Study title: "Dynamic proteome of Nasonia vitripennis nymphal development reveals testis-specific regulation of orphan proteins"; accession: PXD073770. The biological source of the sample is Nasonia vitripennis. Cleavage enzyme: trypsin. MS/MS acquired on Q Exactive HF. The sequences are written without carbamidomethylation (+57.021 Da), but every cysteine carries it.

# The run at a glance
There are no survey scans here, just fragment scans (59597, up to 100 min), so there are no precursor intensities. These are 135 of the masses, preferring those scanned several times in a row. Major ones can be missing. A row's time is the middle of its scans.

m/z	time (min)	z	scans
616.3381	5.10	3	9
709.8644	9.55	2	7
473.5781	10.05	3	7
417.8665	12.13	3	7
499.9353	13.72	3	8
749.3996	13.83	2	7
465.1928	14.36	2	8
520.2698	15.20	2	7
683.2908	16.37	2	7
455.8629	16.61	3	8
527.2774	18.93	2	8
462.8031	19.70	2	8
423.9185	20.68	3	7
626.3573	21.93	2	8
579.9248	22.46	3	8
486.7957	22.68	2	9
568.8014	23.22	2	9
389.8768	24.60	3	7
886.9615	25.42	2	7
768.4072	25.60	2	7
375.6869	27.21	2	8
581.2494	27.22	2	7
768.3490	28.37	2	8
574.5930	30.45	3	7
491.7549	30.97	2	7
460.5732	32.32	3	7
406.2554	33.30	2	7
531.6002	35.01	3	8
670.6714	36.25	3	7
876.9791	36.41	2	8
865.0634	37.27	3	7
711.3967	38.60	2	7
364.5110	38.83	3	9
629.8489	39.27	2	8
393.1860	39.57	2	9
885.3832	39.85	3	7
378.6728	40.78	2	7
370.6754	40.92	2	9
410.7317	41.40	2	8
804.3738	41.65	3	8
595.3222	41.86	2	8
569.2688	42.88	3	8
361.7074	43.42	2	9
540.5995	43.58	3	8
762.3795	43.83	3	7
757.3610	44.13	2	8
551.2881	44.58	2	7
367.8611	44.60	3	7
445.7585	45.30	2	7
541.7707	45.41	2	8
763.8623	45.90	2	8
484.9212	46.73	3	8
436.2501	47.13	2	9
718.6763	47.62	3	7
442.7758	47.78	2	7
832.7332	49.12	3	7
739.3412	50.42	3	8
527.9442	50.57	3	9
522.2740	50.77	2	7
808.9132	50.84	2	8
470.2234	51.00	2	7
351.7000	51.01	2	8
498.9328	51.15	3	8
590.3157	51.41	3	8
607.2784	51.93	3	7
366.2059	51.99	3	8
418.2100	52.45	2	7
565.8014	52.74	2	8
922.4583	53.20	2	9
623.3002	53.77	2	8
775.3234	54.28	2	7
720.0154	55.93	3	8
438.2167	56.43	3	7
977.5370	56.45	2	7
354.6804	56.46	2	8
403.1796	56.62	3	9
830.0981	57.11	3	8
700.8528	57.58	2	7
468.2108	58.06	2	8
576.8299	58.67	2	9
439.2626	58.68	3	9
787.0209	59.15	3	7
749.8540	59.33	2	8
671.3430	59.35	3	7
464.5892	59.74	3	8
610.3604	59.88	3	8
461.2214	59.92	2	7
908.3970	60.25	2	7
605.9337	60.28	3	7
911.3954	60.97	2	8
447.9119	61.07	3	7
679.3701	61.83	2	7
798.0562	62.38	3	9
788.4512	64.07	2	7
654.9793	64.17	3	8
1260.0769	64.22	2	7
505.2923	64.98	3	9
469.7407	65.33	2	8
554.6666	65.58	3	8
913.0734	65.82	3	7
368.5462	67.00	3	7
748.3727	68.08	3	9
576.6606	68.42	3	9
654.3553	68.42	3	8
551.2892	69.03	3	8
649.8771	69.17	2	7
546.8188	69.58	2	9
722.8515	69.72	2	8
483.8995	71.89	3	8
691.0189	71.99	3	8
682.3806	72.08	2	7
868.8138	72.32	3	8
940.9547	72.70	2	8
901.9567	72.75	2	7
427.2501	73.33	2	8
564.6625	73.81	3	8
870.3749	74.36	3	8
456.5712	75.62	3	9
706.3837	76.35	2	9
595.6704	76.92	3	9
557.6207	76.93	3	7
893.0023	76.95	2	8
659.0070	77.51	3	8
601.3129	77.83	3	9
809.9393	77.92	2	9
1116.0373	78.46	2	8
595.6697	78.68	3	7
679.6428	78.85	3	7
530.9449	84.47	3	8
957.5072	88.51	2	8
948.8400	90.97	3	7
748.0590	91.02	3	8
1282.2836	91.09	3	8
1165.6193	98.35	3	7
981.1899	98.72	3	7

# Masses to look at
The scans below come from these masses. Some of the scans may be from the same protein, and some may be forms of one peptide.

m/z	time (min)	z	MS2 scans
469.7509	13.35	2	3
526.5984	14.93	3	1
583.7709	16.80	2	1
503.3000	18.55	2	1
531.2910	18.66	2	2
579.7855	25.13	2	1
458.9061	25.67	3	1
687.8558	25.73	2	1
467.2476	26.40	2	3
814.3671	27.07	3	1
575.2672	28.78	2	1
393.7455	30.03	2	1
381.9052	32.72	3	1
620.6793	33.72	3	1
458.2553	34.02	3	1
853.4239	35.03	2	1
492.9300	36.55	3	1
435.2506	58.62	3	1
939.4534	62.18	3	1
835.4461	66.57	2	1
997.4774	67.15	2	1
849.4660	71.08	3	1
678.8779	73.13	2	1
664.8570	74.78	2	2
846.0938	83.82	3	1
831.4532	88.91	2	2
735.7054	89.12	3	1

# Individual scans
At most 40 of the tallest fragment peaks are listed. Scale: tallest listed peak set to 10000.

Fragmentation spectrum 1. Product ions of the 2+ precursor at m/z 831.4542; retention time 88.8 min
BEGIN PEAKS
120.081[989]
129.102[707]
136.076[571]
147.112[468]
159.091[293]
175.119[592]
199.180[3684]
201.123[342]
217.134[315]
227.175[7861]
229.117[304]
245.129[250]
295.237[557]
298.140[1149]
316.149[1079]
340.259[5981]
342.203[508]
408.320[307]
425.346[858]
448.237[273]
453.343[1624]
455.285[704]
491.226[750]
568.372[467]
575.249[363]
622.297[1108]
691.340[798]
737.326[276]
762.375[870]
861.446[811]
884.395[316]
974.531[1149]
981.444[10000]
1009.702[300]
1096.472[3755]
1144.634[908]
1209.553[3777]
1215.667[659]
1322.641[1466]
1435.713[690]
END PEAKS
Fragment matches: 175.119 is y1 +R | 622.297 is y5 | 737.326 is y6 +D | 884.395 is y7 +F | 981.444 is y8 +P | 491.226 is y8++ | 1096.472 is y9 +D | 1209.553 is y10 +L | 1322.641 is y11 +I | 1435.713 is y12 +L | 227.175 is b2 +LL | 340.259 is b3 +L | 453.343 is b4 +I | 199.180 is a2 | 425.346 is a4 | 201.123 is internal SL | 217.134 is internal PF-CO | 229.117 is internal LD | 245.129 is internal PF | 342.203 is internal ILD | 455.285 is internal LILD | 120.081 is immonium F
Likeliest peptide: LLLILDPFDCSSLR [0.99]
From: Uncharacterized protein (107981147, A0A7M7J0H0)

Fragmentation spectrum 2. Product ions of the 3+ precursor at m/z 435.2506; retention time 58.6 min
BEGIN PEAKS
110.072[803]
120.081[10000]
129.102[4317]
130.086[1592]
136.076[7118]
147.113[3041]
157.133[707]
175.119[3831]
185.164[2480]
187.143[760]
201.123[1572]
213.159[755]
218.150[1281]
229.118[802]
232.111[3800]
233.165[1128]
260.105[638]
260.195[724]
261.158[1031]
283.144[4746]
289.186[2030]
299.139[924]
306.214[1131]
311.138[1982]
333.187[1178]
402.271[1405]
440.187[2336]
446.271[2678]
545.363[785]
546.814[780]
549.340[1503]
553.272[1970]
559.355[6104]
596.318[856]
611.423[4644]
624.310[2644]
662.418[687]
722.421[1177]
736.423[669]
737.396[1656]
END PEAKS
Fragment matches: none
Likeliest peptide: unidentified

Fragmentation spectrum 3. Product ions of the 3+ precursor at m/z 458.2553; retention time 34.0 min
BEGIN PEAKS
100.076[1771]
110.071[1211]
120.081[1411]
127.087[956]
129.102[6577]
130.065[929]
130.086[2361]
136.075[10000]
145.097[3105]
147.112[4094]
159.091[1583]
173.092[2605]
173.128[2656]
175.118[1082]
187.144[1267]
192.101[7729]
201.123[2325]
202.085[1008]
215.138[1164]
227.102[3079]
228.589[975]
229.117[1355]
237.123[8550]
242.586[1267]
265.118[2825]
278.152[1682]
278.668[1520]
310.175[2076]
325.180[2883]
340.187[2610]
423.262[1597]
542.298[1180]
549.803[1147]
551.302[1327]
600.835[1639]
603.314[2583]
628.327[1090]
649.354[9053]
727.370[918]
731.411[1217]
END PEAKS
Fragment matches: 147.112 is y1 +K | 278.152 is y2 +M | 603.314 is y5 +PVE | 731.411 is y6 +K | 551.302 is y9++ +ELQ | 600.835 is y10++ +V | 173.092 is b2 +AT | 129.102 is y1-H2O | 130.086 is y1-NH3 | 542.298 is y9-H2O++ | 145.097 is a2
Likeliest peptide: ATVELQKPVEMK [0.99]
From: Uncharacterized protein (107981147, A0A7M7J0H0)

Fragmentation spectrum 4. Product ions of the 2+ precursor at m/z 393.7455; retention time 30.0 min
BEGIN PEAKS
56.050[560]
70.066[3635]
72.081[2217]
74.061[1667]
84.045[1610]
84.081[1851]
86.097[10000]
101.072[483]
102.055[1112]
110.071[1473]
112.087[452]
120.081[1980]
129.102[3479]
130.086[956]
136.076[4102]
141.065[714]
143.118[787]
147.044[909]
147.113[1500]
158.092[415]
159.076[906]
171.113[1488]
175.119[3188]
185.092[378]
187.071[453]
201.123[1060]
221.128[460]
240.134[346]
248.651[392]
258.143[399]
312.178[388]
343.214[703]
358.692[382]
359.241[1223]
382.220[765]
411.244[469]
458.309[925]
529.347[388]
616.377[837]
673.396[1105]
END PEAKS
Fragment matches: 175.119 is y1 +R | 359.241 is y3 +AL | 458.309 is y4 +V | 529.347 is y5 +A | 616.377 is y6 +S | 673.396 is y7 +G | 171.113 is b2 +IG | 258.143 is b3 +S | 158.092 is y1-NH3 | 240.134 is b3-H2O | 143.118 is a2 | 141.065 is internal SA-H2O | 159.076 is internal SA | 72.081 is immonium V | 86.097 is immonium L/I | 112.087 is immonium R-NH3
Likeliest peptide: IGSAVALR [0.99]
From: C-terminal-binding protein (A0A7M7IU58)

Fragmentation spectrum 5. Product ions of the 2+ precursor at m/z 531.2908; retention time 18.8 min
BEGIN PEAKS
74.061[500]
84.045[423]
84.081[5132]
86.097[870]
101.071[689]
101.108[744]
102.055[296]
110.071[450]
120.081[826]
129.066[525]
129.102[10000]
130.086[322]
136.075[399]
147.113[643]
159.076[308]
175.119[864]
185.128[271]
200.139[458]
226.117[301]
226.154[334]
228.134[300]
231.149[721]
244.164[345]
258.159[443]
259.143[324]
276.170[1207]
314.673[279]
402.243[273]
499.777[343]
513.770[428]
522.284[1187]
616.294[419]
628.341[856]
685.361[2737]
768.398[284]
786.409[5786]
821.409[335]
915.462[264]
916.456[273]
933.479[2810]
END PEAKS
Fragment matches: 175.119 is y1 +R | 402.243 is y3 +QV | 628.341 is y5 +PE | 314.673 is y5++ | 685.361 is y6 +G | 786.409 is y7 +T | 933.479 is y8 +F | 276.170 is b2 +KF | 768.398 is y7-H2O | 915.462 is y8-H2O | 916.456 is y8-NH3 | 258.159 is b2-H2O | 259.143 is b2-NH3 | 101.108 is a1 | 522.284 is prec-H2O++ | 159.076 is internal TG | 200.139 is internal QV-CO | 228.134 is internal QV | 74.061 is immonium T | 84.045 is immonium E-H2O | 84.081 is immonium K-NH3 | 101.071 is immonium Q | 102.055 is immonium E | 120.081 is immonium F
Likeliest peptide: KFTGPEQVR [0.99]
From: C-terminal-binding protein (A0A7M7IU58)

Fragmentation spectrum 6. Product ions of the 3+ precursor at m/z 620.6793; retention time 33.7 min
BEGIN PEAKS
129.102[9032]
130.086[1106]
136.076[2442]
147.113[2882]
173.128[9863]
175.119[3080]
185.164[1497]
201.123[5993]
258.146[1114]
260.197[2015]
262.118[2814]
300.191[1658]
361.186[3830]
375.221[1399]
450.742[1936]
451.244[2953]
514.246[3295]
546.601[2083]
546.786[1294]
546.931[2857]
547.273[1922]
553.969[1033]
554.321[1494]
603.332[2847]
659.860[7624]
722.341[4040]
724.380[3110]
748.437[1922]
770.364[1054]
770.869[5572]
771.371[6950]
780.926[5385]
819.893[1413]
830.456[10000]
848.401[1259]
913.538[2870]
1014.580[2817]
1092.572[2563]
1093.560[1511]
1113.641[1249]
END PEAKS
Fragment matches: 175.119 is y1 +R | 659.860 is y11++ | 724.380 is y12++ +E | 780.926 is y13++ +I | 830.456 is y14++ +V | 553.969 is y14+++ | 201.123 is b2 +TV | 300.191 is b3 +V | 173.128 is a2
Likeliest peptide: TVVIEPHRHEGVFIAR [0.90]
From: rRNA 2'-O-methyltransferase fibrillarin (100117537, A0A7M7GAR8)

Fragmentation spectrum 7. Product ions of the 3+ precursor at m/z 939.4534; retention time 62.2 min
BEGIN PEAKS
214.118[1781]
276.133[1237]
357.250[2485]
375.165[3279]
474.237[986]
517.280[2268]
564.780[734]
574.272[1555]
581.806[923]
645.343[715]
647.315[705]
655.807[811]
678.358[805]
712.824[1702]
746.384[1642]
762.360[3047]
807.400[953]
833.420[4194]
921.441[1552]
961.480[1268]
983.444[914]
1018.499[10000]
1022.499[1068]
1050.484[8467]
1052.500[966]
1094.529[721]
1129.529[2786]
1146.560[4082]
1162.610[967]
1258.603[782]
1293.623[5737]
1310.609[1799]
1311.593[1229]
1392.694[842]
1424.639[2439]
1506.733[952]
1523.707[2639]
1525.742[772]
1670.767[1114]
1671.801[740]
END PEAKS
Fragment matches: 357.250 is y3 +PLK | 517.280 is y4 +C | 645.343 is y5 +Q | 746.384 is y6 +T | 833.420 is y7 +S | 961.480 is y8 +Q | 1018.499 is y9 +G | 1146.560 is y10 +Q | 1293.623 is y11 +F | 647.315 is y11++ | 1392.694 is y12 +V | 1506.733 is y13 +N | 214.118 is b3 +AAA | 678.358 is b7 | 807.400 is b8 +E | 921.441 is b9 +N | 1050.484 is b10 +E | 574.272 is b11++ +P | 1310.609 is b12 +Y | 655.807 is b12++ | 1424.639 is b13 +N | 712.824 is b13++ | 1523.707 is b14 +V | 762.360 is b14++ | 1670.767 is b15 +F | 564.780 is y10-H2O++ | 1129.529 is b11-H2O | 276.133 is internal FQ | 375.165 is internal PYN | 474.237 is internal PYNV
Likeliest peptide: AAALDVHENEPYNVFQGQSTQCPLK [0.99]
From: C-terminal-binding protein (A0A7M7IU58)

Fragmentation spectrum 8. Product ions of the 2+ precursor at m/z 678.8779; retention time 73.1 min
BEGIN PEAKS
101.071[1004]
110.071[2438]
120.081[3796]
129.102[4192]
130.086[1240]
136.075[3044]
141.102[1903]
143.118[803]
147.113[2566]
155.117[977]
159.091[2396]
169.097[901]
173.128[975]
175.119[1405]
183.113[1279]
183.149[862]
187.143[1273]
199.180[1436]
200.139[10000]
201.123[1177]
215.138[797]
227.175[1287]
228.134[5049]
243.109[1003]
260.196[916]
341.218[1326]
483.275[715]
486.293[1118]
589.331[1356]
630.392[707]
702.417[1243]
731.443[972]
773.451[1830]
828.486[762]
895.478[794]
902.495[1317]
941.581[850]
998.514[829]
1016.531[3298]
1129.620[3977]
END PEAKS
Fragment matches: 147.113 is y1 +K | 589.331 is y5 | 702.417 is y6 +L | 773.451 is y7 +A | 902.495 is y8 +E | 1016.531 is y9 +N | 1129.620 is y10 +L | 228.134 is b2 +NI | 341.218 is b3 +L | 129.102 is y1-H2O | 130.086 is y1-NH3 | 998.514 is y9-H2O | 200.139 is a2 | 173.128 is internal VT-CO | 183.113 is internal VT-H2O | 199.180 is internal IL-CO | 201.123 is internal VT | 227.175 is internal IL | 243.109 is internal NQ | 101.071 is immonium Q
Likeliest peptide: NILNEALNQVTK [0.99]
From: Kinesin-like protein (A0A7M7Q2D2)

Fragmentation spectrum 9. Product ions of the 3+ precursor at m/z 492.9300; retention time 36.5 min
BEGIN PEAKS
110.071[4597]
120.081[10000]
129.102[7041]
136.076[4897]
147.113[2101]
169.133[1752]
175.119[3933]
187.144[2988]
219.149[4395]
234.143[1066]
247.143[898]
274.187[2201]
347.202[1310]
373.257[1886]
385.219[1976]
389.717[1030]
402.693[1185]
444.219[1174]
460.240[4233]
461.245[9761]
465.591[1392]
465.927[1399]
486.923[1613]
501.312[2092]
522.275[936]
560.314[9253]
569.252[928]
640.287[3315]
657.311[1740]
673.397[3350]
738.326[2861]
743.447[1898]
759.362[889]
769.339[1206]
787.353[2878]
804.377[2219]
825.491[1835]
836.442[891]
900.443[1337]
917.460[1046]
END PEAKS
Fragment matches: 175.119 is y1 +R | 347.202 is y3 +TA | 461.245 is y4 +N | 560.314 is y5 +V | 673.397 is y6 +L | 657.311 is b6 | 804.377 is b7 +F | 402.693 is b7++ | 917.460 is b8 +L | 444.219 is y4-NH3 | 522.275 is b5-CH4SO | 569.252 is b5-NH3 | 640.287 is b6-NH3 | 787.353 is b7-NH3 | 900.443 is b8-NH3 | 486.923 is prec-H2O+++ | 120.081 is immonium F
Likeliest peptide: QM[Oxidation]RPGAFLVNTAR [0.99]
From: C-terminal-binding protein (A0A7M7IU58)

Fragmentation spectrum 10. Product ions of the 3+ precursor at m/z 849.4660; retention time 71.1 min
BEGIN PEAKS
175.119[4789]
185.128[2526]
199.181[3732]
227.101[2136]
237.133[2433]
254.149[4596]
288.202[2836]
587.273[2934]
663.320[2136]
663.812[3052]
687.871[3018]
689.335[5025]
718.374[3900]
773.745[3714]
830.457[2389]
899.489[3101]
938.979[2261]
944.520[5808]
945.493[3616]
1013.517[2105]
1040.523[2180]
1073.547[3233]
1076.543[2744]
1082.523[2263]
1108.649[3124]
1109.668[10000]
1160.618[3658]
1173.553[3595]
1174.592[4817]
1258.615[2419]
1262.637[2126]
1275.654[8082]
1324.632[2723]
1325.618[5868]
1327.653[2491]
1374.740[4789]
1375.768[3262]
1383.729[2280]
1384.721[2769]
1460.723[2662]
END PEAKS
Fragment matches: 1374.740 is y13 | 687.871 is y13++ | 773.745 is y22+++ | 1040.523 is b10-H2O | 199.181 is a2
Likeliest peptide: LLPAFQTETGIPHSLINLHTGASK picked at isotope +1 [0.40] / ILSLEIEDLDLETNRDYILIR [0.15]
From: alpha-1,2-Mannosidase (A0A7M7GBD6), if the peptide is right

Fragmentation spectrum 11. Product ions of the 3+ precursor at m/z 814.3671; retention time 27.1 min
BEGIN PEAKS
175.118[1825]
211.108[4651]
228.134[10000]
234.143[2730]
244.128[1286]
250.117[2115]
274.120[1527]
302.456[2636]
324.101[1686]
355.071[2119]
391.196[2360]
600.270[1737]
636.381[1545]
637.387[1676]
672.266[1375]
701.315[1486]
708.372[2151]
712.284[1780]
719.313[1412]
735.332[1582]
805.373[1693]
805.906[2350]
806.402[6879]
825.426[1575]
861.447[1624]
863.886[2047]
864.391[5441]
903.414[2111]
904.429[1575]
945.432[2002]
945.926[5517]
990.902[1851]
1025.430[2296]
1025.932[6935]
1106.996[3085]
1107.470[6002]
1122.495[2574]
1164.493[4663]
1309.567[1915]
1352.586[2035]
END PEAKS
Fragment matches: 234.143 is y2 +SK | 600.270 is y5 +HND | 701.315 is y6 +T | 903.414 is y8 +TT | 1309.567 is y11 +DYQ | 863.886 is y15++ | 945.432 is y16++ +Y | 1025.430 is y17++ +C | 1106.996 is y18++ +Y | 228.134 is b2 +IN | 391.196 is b3 +Y | 211.108 is b2-NH3 | 864.391 is y15++ isotope | 945.926 is y16++ isotope | 1025.932 is y17++ isotope
Likeliest peptide: INYCYSTTKDYQTTTHNDSK picked at isotope +1 [0.75] / INYCYSTTKDYQ[Deamidated]TTTHNDSK [0.15]
From: Uncharacterized protein (107981147, A0A7M7J0H0)

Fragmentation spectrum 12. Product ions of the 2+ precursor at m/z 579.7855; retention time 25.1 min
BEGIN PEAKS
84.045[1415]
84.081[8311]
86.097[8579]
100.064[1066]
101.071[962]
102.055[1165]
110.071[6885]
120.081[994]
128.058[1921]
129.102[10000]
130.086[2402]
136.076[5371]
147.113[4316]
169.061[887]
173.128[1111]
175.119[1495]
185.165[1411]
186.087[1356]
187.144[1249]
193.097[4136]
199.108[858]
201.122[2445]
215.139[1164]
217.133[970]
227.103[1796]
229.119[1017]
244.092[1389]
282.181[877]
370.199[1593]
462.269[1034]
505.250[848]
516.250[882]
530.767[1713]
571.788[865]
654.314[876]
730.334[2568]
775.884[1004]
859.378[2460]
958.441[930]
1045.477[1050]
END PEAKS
Fragment matches: 147.113 is y1 +K | 730.334 is y7 | 859.378 is y8 +E | 958.441 is y9 +V | 1045.477 is y10 +S | 201.122 is b2 +IS | 129.102 is y1-H2O | 130.086 is y1-NH3 | 282.181 is b3-H2O | 173.128 is a2 | 84.045 is immonium E-H2O | 84.081 is immonium K-NH3 | 86.097 is immonium L/I | 102.055 is immonium E
Likeliest peptide: ISVEGPENGEK [0.99]
From: rRNA 2'-O-methyltransferase fibrillarin (100117537, A0A7M7GAR8)

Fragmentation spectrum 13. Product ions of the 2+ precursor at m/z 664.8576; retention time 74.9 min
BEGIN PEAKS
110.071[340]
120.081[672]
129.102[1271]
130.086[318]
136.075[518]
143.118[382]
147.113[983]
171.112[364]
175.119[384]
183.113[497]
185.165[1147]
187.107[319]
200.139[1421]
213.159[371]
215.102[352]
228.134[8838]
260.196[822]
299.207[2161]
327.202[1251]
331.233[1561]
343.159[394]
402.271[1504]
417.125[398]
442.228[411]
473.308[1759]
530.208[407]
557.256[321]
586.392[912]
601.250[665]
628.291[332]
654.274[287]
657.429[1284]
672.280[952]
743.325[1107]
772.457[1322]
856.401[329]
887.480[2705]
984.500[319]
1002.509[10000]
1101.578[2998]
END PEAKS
Fragment matches: 147.113 is y1 +K | 260.196 is y2 +L | 331.233 is y3 +A | 402.271 is y4 +A | 473.308 is y5 +A | 586.392 is y6 +L | 657.429 is y7 +A | 772.457 is y8 +D | 887.480 is y9 +D | 1002.509 is y10 +D | 1101.578 is y11 +V | 228.134 is b3 +GGL | 327.202 is b4 +V | 442.228 is b5 +D | 557.256 is b6 +D | 672.280 is b7 +D | 743.325 is b8 +A | 856.401 is b9 +L | 129.102 is y1-H2O | 130.086 is y1-NH3 | 984.500 is y10-H2O | 654.274 is b7-H2O | 200.139 is a3 | 299.207 is a4 | 143.118 is internal GL-CO | 171.112 is internal GL | 185.165 is internal LV-CO | 187.107 is internal VD-CO | 213.159 is internal LV | 215.102 is internal VD | 417.125 is internal DDDA
Likeliest peptide: GGLVDDDALAAALK [0.99]
From: C-terminal-binding protein (A0A7M7IU58)

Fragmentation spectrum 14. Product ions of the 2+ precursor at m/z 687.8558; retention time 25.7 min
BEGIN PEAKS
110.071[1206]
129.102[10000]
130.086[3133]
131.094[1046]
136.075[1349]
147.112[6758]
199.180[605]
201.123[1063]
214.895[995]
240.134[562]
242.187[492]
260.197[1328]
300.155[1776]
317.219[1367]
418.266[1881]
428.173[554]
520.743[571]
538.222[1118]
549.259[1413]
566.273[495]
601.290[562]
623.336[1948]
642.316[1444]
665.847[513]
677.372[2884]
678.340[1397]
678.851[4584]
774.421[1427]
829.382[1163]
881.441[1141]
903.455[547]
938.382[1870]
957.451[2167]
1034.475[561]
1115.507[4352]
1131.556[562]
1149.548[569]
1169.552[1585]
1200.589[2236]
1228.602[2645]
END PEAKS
Fragment matches: 147.112 is y1 +K | 260.197 is y2 +I | 317.219 is y3 +G | 418.266 is y4 +T | 677.372 is y6 +MQ | 774.421 is y7 +P | 903.455 is y8 +E | 623.336 is y11++ +SVR | 601.290 is b5 | 829.382 is b7 +PM | 957.451 is b8 +Q | 1115.507 is b10 +TG | 1228.602 is b11 +I | 129.102 is y1-H2O | 130.086 is y1-NH3 | 242.187 is y2-H2O | 520.743 is b9-H2O++ | 549.259 is b10-H2O++ | 678.851 is prec-H2O++
Likeliest peptide: ESVREPMQTGIK [0.99]
From: ATP synthase subunit alpha (100118763, A0A7M6UW39)

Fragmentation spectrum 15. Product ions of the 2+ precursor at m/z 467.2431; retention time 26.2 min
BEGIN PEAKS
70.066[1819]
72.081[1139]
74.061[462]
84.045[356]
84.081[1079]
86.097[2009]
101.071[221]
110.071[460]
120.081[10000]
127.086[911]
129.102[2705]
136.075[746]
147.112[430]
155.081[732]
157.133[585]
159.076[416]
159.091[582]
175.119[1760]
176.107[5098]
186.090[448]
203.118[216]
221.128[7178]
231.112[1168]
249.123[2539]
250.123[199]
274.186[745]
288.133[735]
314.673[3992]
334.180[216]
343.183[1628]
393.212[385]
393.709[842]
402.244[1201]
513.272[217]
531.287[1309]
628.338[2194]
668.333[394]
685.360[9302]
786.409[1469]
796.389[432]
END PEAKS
Compared with scan 5, this peptide measures about 128.10 Da lighter. Recurring here: scan 5's y1, y3, y5, y5++, y6 and y7.
Fragment matches: 175.119 is y1 +R | 274.186 is y2 +V | 402.244 is y3 +Q | 531.287 is y4 +E | 628.338 is y5 +P | 314.673 is y5++ | 685.360 is y6 +G | 343.183 is y6++ | 786.409 is y7 +T | 393.709 is y7++ | 249.123 is b2 +FT | 513.272 is y4-H2O | 668.333 is y6-NH3 | 334.180 is y6-H2O++ | 231.112 is b2-H2O | 288.133 is b3-H2O | 221.128 is a2 | 127.086 is internal GP-CO | 155.081 is internal GP | 159.076 is internal TG | 70.066 is immonium P | 72.081 is immonium V | 74.061 is immonium T | 84.045 is immonium E-H2O | 101.071 is immonium Q | 120.081 is immonium F
Likeliest peptide: FTGPEQVR [0.99]
From: C-terminal-binding protein (A0A7M7IU58)

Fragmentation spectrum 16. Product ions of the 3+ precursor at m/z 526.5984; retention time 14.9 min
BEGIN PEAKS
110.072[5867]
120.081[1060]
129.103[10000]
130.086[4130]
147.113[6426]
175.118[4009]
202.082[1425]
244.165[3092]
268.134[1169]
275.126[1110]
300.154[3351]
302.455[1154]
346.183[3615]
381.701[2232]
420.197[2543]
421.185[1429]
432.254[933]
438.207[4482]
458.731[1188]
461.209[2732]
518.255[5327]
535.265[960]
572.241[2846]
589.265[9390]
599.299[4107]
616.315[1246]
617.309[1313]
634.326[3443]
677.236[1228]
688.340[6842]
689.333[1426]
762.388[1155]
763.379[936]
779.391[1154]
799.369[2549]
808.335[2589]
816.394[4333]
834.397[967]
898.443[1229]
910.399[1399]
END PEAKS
Fragment matches: 175.118 is y1 +R | 346.183 is y3 +NG | 461.209 is y4 +D | 589.265 is y5 +Q | 688.340 is y6 +V | 816.394 is y7 +Q | 438.207 is b4 | 535.265 is b5 +P | 268.134 is b5++ | 634.326 is b6 +V | 762.388 is b7 +Q | 381.701 is b7++ | 572.241 is y5-NH3 | 799.369 is y7-NH3 | 420.197 is b4-H2O | 421.185 is b4-NH3 | 616.315 is b6-H2O | 617.309 is b6-NH3 | 110.072 is immonium H
Likeliest peptide: QHTAPVQQVQDNGR [0.99]
From: Kinesin-like protein (A0A7M7Q2D2)

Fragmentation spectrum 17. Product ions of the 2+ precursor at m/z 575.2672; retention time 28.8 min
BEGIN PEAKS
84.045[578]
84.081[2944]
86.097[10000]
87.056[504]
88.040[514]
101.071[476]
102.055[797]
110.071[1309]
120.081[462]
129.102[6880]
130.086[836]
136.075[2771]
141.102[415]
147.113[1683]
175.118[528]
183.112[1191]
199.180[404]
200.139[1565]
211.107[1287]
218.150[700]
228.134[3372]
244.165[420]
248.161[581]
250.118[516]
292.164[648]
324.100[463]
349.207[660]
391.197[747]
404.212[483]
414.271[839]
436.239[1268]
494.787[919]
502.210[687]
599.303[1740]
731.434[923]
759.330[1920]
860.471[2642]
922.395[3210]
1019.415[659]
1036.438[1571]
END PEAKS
Fragment matches: 147.113 is y1 +K | 248.161 is y2 +T | 349.207 is y3 +T | 436.239 is y4 +S | 599.303 is y5 +Y | 759.330 is y6 +C | 922.395 is y7 +Y | 1036.438 is y8 +N | 228.134 is b2 +IN | 391.197 is b3 +Y | 129.102 is y1-H2O | 130.086 is y1-NH3 | 1019.415 is y8-NH3 | 211.107 is b2-NH3 | 200.139 is a2 | 324.100 is internal YC | 84.081 is immonium K-NH3 | 86.097 is immonium L/I | 87.056 is immonium N | 136.075 is immonium Y
Likeliest peptide: INYCYSTTK [0.99]
From: Uncharacterized protein (107981147, A0A7M7J0H0)

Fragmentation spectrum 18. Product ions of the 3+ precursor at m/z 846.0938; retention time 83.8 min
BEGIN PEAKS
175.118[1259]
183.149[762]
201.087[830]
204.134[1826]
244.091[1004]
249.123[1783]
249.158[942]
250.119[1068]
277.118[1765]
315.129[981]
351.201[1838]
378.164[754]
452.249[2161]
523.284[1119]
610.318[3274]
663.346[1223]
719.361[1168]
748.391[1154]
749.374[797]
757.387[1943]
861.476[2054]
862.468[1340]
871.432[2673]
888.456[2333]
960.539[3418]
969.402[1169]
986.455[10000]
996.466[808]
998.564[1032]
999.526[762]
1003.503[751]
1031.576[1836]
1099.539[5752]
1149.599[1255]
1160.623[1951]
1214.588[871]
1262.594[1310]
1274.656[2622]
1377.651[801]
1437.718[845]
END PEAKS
Fragment matches: 204.134 is y2 +GK | 351.201 is y3 +F | 452.249 is y4 +T | 523.284 is y5 +A | 610.318 is y6 +S | 757.387 is y7 +F | 871.432 is y8 +N | 986.455 is y9 +D | 1099.539 is y10 +I | 1262.594 is y11 +Y | 277.118 is b2 +FE | 378.164 is b3 +T | 748.391 is b6 +LKE | 861.476 is b7 +I | 960.539 is b8 +V | 1031.576 is b9 +A | 1160.623 is b10 +E | 1274.656 is b11 +N | 1437.718 is b12 +Y | 719.361 is b12++ | 249.123 is a2 | 201.087 is internal AE | 244.091 is internal EN | 315.129 is internal AEN
Likeliest peptide: FETLKEIVAENYIDNFSATFGK [0.99]
From: Uncharacterized protein (107981147, A0A7M7J0H0)

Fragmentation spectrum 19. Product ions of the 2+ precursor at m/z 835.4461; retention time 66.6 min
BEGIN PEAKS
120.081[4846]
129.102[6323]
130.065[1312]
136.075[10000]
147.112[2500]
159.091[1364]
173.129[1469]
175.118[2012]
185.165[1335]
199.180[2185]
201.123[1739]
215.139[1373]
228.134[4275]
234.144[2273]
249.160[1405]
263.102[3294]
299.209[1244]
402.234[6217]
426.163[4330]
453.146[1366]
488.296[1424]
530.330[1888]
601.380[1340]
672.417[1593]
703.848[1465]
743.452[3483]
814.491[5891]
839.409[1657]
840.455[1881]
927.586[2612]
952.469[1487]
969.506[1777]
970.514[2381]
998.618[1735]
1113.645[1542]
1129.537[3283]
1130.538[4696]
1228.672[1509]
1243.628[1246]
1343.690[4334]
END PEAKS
Compared with scan 13, this peptide measures about 341.18 Da heavier. The peaks in common include scan 13's b3. Moved by the same mass: scan 13's y1 to 488.296 (y4 here), y2 to 601.380 (y5 here), y3 to 672.417 (y6 here), y4 to 743.452 (y7 here), y5 to 814.491 (y8 here).
Fragment matches: 175.118 is y1 +R | 488.296 is y4 +KQG | 601.380 is y5 +L | 672.417 is y6 +A | 743.452 is y7 +A | 814.491 is y8 +A | 927.586 is y9 +L | 998.618 is y10 +A | 1113.645 is y11 +D | 1228.672 is y12 +D | 1343.690 is y13 +D | 228.134 is b3 +GGL
Likeliest peptide: GGLVDDDALAAALKQGR [0.99]
From: C-terminal-binding protein (A0A7M7IU58)
Another precursor seems to contribute: FDYLCEYFKPASK, 2+, precursor 834.40. Ions: 147.112 is y1 | 234.144 is y2 | 263.102 is b2 | 402.234 is y4 | 530.330 is y5 | 969.506 is y8 | 1129.537 is y9

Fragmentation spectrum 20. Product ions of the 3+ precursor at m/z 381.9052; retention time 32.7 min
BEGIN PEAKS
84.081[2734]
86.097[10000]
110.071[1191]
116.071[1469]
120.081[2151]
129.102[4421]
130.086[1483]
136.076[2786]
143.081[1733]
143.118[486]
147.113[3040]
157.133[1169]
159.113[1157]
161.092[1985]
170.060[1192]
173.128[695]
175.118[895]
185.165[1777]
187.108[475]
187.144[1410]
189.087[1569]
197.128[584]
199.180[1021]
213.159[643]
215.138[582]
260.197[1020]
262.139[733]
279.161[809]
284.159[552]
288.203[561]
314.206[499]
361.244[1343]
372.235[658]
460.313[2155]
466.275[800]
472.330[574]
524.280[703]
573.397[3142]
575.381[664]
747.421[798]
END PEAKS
Fragment matches: 147.113 is y1 +K | 747.421 is y6 | 466.275 is y8++ +AI | 213.159 is b2 +IV | 129.102 is y1-H2O | 130.086 is y1-NH3 | 185.165 is a2 | 84.081 is immonium K-NH3 | 86.097 is immonium L/I
Likeliest peptide: IVAIKETLEK [0.90]
From: Receptor expression-enhancing protein (100123339, A0A7M7GBX9)

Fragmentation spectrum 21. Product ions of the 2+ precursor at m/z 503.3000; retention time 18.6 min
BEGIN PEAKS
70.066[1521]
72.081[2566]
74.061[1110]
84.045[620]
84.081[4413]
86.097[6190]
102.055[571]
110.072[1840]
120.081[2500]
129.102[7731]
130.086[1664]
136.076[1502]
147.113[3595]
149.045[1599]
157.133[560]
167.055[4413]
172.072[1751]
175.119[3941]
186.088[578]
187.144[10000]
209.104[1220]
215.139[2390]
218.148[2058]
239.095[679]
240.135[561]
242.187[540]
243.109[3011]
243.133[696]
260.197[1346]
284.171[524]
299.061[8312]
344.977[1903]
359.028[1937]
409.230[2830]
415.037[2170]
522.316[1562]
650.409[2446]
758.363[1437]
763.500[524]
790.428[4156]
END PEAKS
Fragment matches: 175.119 is y1 +R | 409.230 is y3 +PH | 522.316 is y4 +I | 650.409 is y5 +K | 763.500 is y6 +L | 172.072 is b2 +GN | 243.109 is b3 +A | 70.066 is immonium P | 84.081 is immonium K-NH3 | 86.097 is immonium L/I | 110.072 is immonium H
Likeliest peptide: GNALKIPHR [0.99]
From: Uncharacterized protein (107981147, A0A7M7J0H0)

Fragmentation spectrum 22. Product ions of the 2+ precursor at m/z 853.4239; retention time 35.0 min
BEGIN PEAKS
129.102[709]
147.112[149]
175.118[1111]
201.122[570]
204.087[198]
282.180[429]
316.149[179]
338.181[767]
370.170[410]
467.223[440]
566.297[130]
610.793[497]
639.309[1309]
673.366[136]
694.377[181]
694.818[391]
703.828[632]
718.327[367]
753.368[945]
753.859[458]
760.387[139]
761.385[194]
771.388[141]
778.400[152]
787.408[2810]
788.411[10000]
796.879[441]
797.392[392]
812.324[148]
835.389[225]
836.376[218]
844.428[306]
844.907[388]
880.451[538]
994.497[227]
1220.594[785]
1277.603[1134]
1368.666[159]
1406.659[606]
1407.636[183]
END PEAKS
Relative to scan 12, the neutral mass is about 547.28 Da heavier. Shared peaks include that scan's b2. Moved by the same mass: scan 12's y1 to 694.377 (y5 here), y7 to 1277.603 (y11 here), y8 to 1406.659 (y12 here).
Fragment matches: 175.118 is y1 +R | 338.181 is y2 +Y | 467.223 is y3 +E | 566.297 is y4 +V | 694.377 is y5 +K | 880.451 is y7 +GE | 994.497 is y8 +N | 1220.594 is y10 +PE | 610.793 is y10++ | 1277.603 is y11 +G | 639.309 is y11++ | 1406.659 is y12 +E | 703.828 is y12++ | 753.368 is y13++ +V | 796.879 is y14++ +S | 201.122 is b2 +IS | 1368.666 is b13 | 694.818 is y12-H2O++ | 282.180 is b3-H2O | 844.428 is prec-H2O++ | 844.907 is prec-NH3++ | 316.149 is internal SVE
Likeliest peptide: ISVEGPENGEKVEYR [0.99]
From: rRNA 2'-O-methyltransferase fibrillarin (100117537, A0A7M7GAR8)

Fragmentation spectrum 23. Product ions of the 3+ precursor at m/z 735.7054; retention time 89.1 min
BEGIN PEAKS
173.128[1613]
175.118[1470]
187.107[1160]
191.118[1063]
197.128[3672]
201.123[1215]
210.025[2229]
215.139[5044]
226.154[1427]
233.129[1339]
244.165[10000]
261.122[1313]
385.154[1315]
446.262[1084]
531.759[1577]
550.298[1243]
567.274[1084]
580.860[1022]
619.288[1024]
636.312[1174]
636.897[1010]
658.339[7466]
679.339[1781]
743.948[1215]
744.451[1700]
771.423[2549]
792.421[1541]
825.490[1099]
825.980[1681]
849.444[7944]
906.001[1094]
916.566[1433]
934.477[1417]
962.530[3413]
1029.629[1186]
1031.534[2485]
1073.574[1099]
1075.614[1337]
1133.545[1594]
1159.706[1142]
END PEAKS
Fragment matches: 446.262 is y4 | 658.339 is y6 +PD | 771.423 is y7 +L | 934.477 is y8 +Y | 1031.534 is y9 +P | 636.312 is b6 | 619.288 is b6-NH3 | 191.118 is a2
Likeliest peptide: AFGFNVIFYDPYLPDGIEK [0.90]
From: C-terminal-binding protein (A0A7M7IU58)

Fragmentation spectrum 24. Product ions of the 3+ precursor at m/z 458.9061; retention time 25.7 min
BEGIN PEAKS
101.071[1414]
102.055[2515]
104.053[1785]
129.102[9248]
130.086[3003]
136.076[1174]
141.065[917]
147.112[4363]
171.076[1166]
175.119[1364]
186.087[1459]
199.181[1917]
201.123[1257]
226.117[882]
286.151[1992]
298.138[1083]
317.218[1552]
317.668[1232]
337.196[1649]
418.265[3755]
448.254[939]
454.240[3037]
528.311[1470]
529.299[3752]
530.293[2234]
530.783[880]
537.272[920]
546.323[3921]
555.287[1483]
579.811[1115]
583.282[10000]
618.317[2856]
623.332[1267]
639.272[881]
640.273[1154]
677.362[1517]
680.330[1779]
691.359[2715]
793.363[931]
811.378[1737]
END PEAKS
The same neutral mass as scan 14, in a different charge state and at about the same time. The peaks in common include that scan's y1, y3, y4, y6 and y11++.
Fragment matches: 147.112 is y1 +K | 317.218 is y3 +GI | 418.265 is y4 +T | 546.323 is y5 +Q | 677.362 is y6 +M | 579.811 is y10++ | 623.332 is y11++ +S | 129.102 is y1-H2O | 130.086 is y1-NH3 | 201.123 is y4-NH3++ | 528.311 is y5-H2O | 529.299 is y5-NH3 | 298.138 is b3-H2O | 454.240 is b4-H2O | 583.282 is b5-H2O | 680.330 is b6-H2O | 811.378 is b7-H2O | 102.055 is a1 | 286.151 is internal RE | 101.071 is immonium Q | 104.053 is immonium M
Likeliest peptide: ESVREPMQTGIK [0.99]
From: ATP synthase subunit alpha (100118763, A0A7M6UW39)

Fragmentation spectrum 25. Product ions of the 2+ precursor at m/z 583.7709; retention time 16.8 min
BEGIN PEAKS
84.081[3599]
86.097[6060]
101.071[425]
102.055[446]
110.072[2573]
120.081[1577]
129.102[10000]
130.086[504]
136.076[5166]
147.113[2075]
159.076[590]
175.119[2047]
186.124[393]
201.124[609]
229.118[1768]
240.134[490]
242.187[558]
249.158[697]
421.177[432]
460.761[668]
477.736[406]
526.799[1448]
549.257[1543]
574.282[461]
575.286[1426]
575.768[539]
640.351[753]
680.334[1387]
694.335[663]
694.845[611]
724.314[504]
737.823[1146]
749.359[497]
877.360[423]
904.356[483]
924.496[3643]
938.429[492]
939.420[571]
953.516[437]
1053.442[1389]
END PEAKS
Fragment matches: 147.113 is y1 +K | 680.334 is y5 | 938.429 is y7 +EE | 1053.442 is y8 +D | 229.118 is b2 +ID | 129.102 is y1-H2O | 130.086 is y1-NH3 | 201.124 is a2 | 84.081 is immonium K-NH3 | 86.097 is immonium L/I | 101.071 is immonium Q | 102.055 is immonium E | 136.076 is immonium Y
Likeliest peptide: IDEEYQNQK [0.99]
From: alpha-1,2-Mannosidase (A0A7M7GBD6)

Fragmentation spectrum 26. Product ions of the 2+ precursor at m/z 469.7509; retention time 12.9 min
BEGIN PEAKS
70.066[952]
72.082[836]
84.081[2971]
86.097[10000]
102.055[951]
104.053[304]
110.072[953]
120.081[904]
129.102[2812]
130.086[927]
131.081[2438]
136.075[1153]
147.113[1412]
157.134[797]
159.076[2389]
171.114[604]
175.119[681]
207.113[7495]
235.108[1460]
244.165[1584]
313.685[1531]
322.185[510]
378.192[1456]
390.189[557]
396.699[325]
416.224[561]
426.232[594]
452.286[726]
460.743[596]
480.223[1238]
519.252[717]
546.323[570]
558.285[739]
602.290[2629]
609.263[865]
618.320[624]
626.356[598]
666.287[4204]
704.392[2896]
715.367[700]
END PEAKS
Fragment matches: 147.113 is y1 +K | 546.323 is y5 | 704.392 is y7 +GT | 426.232 is y8++ +F | 235.108 is b2 +SF | 396.699 is b8++ | 129.102 is y1-H2O | 130.086 is y1-NH3 | 207.113 is a2 | 460.743 is prec-H2O++ | 72.082 is immonium V | 84.081 is immonium K-NH3 | 120.081 is immonium F
Likeliest peptide: SFGTGDKVK [0.99]
From: RNA polymerase II subunit A C-terminal domain phosphatase SSU72 (A0A7M7T6A9)

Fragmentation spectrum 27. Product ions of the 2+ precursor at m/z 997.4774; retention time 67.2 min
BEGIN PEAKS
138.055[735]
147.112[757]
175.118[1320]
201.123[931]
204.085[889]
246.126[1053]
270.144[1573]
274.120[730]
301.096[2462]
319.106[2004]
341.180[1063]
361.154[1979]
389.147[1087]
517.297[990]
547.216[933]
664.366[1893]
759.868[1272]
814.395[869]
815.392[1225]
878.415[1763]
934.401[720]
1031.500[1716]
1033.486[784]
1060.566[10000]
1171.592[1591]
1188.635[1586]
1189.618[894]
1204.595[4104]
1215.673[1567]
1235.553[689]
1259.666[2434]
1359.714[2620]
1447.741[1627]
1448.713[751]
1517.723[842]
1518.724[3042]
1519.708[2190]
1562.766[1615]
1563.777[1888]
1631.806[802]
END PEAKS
Fragment matches: 147.112 is y1 +K | 517.297 is y5 | 664.366 is y6 +F | 1060.566 is y10 | 1188.635 is y11 +Q | 1259.666 is y12 +A | 1447.741 is y14 +ST | 1562.766 is y15 +D | 319.106 is b3 +ASC | 547.216 is b5 +ID | 934.401 is b9 | 1171.592 is y11-NH3 | 301.096 is b3-H2O | 246.126 is internal CI-CO | 274.120 is internal CI | 361.154 is internal SCI | 389.147 is internal CID | 1563.777 is y15 isotope
Likeliest peptide: ASCIDSTAQPEAVFAAEVK [0.99]
From: rRNA 2'-O-methyltransferase fibrillarin (100117537, A0A7M7GAR8)

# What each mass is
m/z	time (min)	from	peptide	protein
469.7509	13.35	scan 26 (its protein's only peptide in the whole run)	SFGTGDKVK	RNA polymerase II subunit A C-terminal domain phosphatase SSU72 (A0A7M7T6A9) (rests on one peptide)
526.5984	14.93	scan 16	QHTAPVQQVQDNGR	Kinesin-like protein (A0A7M7Q2D2)
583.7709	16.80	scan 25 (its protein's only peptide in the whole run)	IDEEYQNQK	alpha-1,2-Mannosidase (A0A7M7GBD6) (rests on one peptide)
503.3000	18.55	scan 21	GNALKIPHR	Uncharacterized protein (A0A7M7J0H0)
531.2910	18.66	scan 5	KFTGPEQVR	C-terminal-binding protein (A0A7M7IU58)
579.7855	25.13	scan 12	ISVEGPENGEK	rRNA 2'-O-methyltransferase fibrillarin (A0A7M7GAR8)
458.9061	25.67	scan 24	ESVREPMQTGIK	ATP synthase subunit alpha (A0A7M6UW39)
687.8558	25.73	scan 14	ESVREPMQTGIK	ATP synthase subunit alpha (A0A7M6UW39)
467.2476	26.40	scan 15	FTGPEQVR	C-terminal-binding protein (A0A7M7IU58)
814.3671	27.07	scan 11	INYCYSTTKDYQTTTHNDSK picked at isotope +1 (uncertain)	Uncharacterized protein (A0A7M7J0H0)
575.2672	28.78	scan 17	INYCYSTTK	Uncharacterized protein (A0A7M7J0H0)
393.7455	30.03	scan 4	IGSAVALR	C-terminal-binding protein (A0A7M7IU58)
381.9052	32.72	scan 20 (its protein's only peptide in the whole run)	IVAIKETLEK	Receptor expression-enhancing protein (A0A7M7GBX9) (rests on one peptide)
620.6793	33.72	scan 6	TVVIEPHRHEGVFIAR	rRNA 2'-O-methyltransferase fibrillarin (A0A7M7GAR8)
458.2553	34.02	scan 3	ATVELQKPVEMK	Uncharacterized protein (A0A7M7J0H0)
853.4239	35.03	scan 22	ISVEGPENGEKVEYR	rRNA 2'-O-methyltransferase fibrillarin (A0A7M7GAR8)
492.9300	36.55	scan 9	QM[Oxidation]RPGAFLVNTAR	C-terminal-binding protein (A0A7M7IU58)
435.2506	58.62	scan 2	unassigned	-
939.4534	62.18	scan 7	AAALDVHENEPYNVFQGQSTQCPLK	C-terminal-binding protein (A0A7M7IU58)
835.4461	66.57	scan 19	GGLVDDDALAAALKQGR	C-terminal-binding protein (A0A7M7IU58)
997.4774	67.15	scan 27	ASCIDSTAQPEAVFAAEVK	rRNA 2'-O-methyltransferase fibrillarin (A0A7M7GAR8)
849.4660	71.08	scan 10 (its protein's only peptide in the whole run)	LLPAFQTETGIPHSLINLHTGASK picked at isotope +1 (only a guess)	alpha-1,2-Mannosidase (A0A7M7GBD6), if the peptide is right (rests on one peptide)
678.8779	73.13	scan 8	NILNEALNQVTK	Kinesin-like protein (A0A7M7Q2D2)
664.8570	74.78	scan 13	GGLVDDDALAAALK	C-terminal-binding protein (A0A7M7IU58)
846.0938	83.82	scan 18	FETLKEIVAENYIDNFSATFGK	Uncharacterized protein (A0A7M7J0H0)
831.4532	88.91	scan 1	LLLILDPFDCSSLR	Uncharacterized protein (A0A7M7J0H0)
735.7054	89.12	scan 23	AFGFNVIFYDPYLPDGIEK	C-terminal-binding protein (A0A7M7IU58)

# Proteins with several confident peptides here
- Scans 1, 3, 11, 17, 18 and 21: 6 peptides of Uncharacterized protein (107981147, A0A7M7J0H0). These scans cover residues 120-133, 167-175, 231-272 and 295-306 of its 410 residues.
- Scans 4, 5, 7, 9, 13, 15, 19 and 23: 8 peptides of C-terminal-binding protein (A0A7M7IU58). These scans cover residues 156-164, 186-193, 196-214, 255-284 and 287-311 of its 473 residues.
- Scans 6, 12, 22 and 27: 4 peptides of rRNA 2'-O-methyltransferase fibrillarin (100117537, A0A7M7GAR8). These scans cover residues 88-103, 126-140 and 271-289 of its 326 residues.
- Scans 8 and 16: 2 peptides of Kinesin-like protein (A0A7M7Q2D2). These scans cover residues 158-171 and 690-701 of its 725 residues.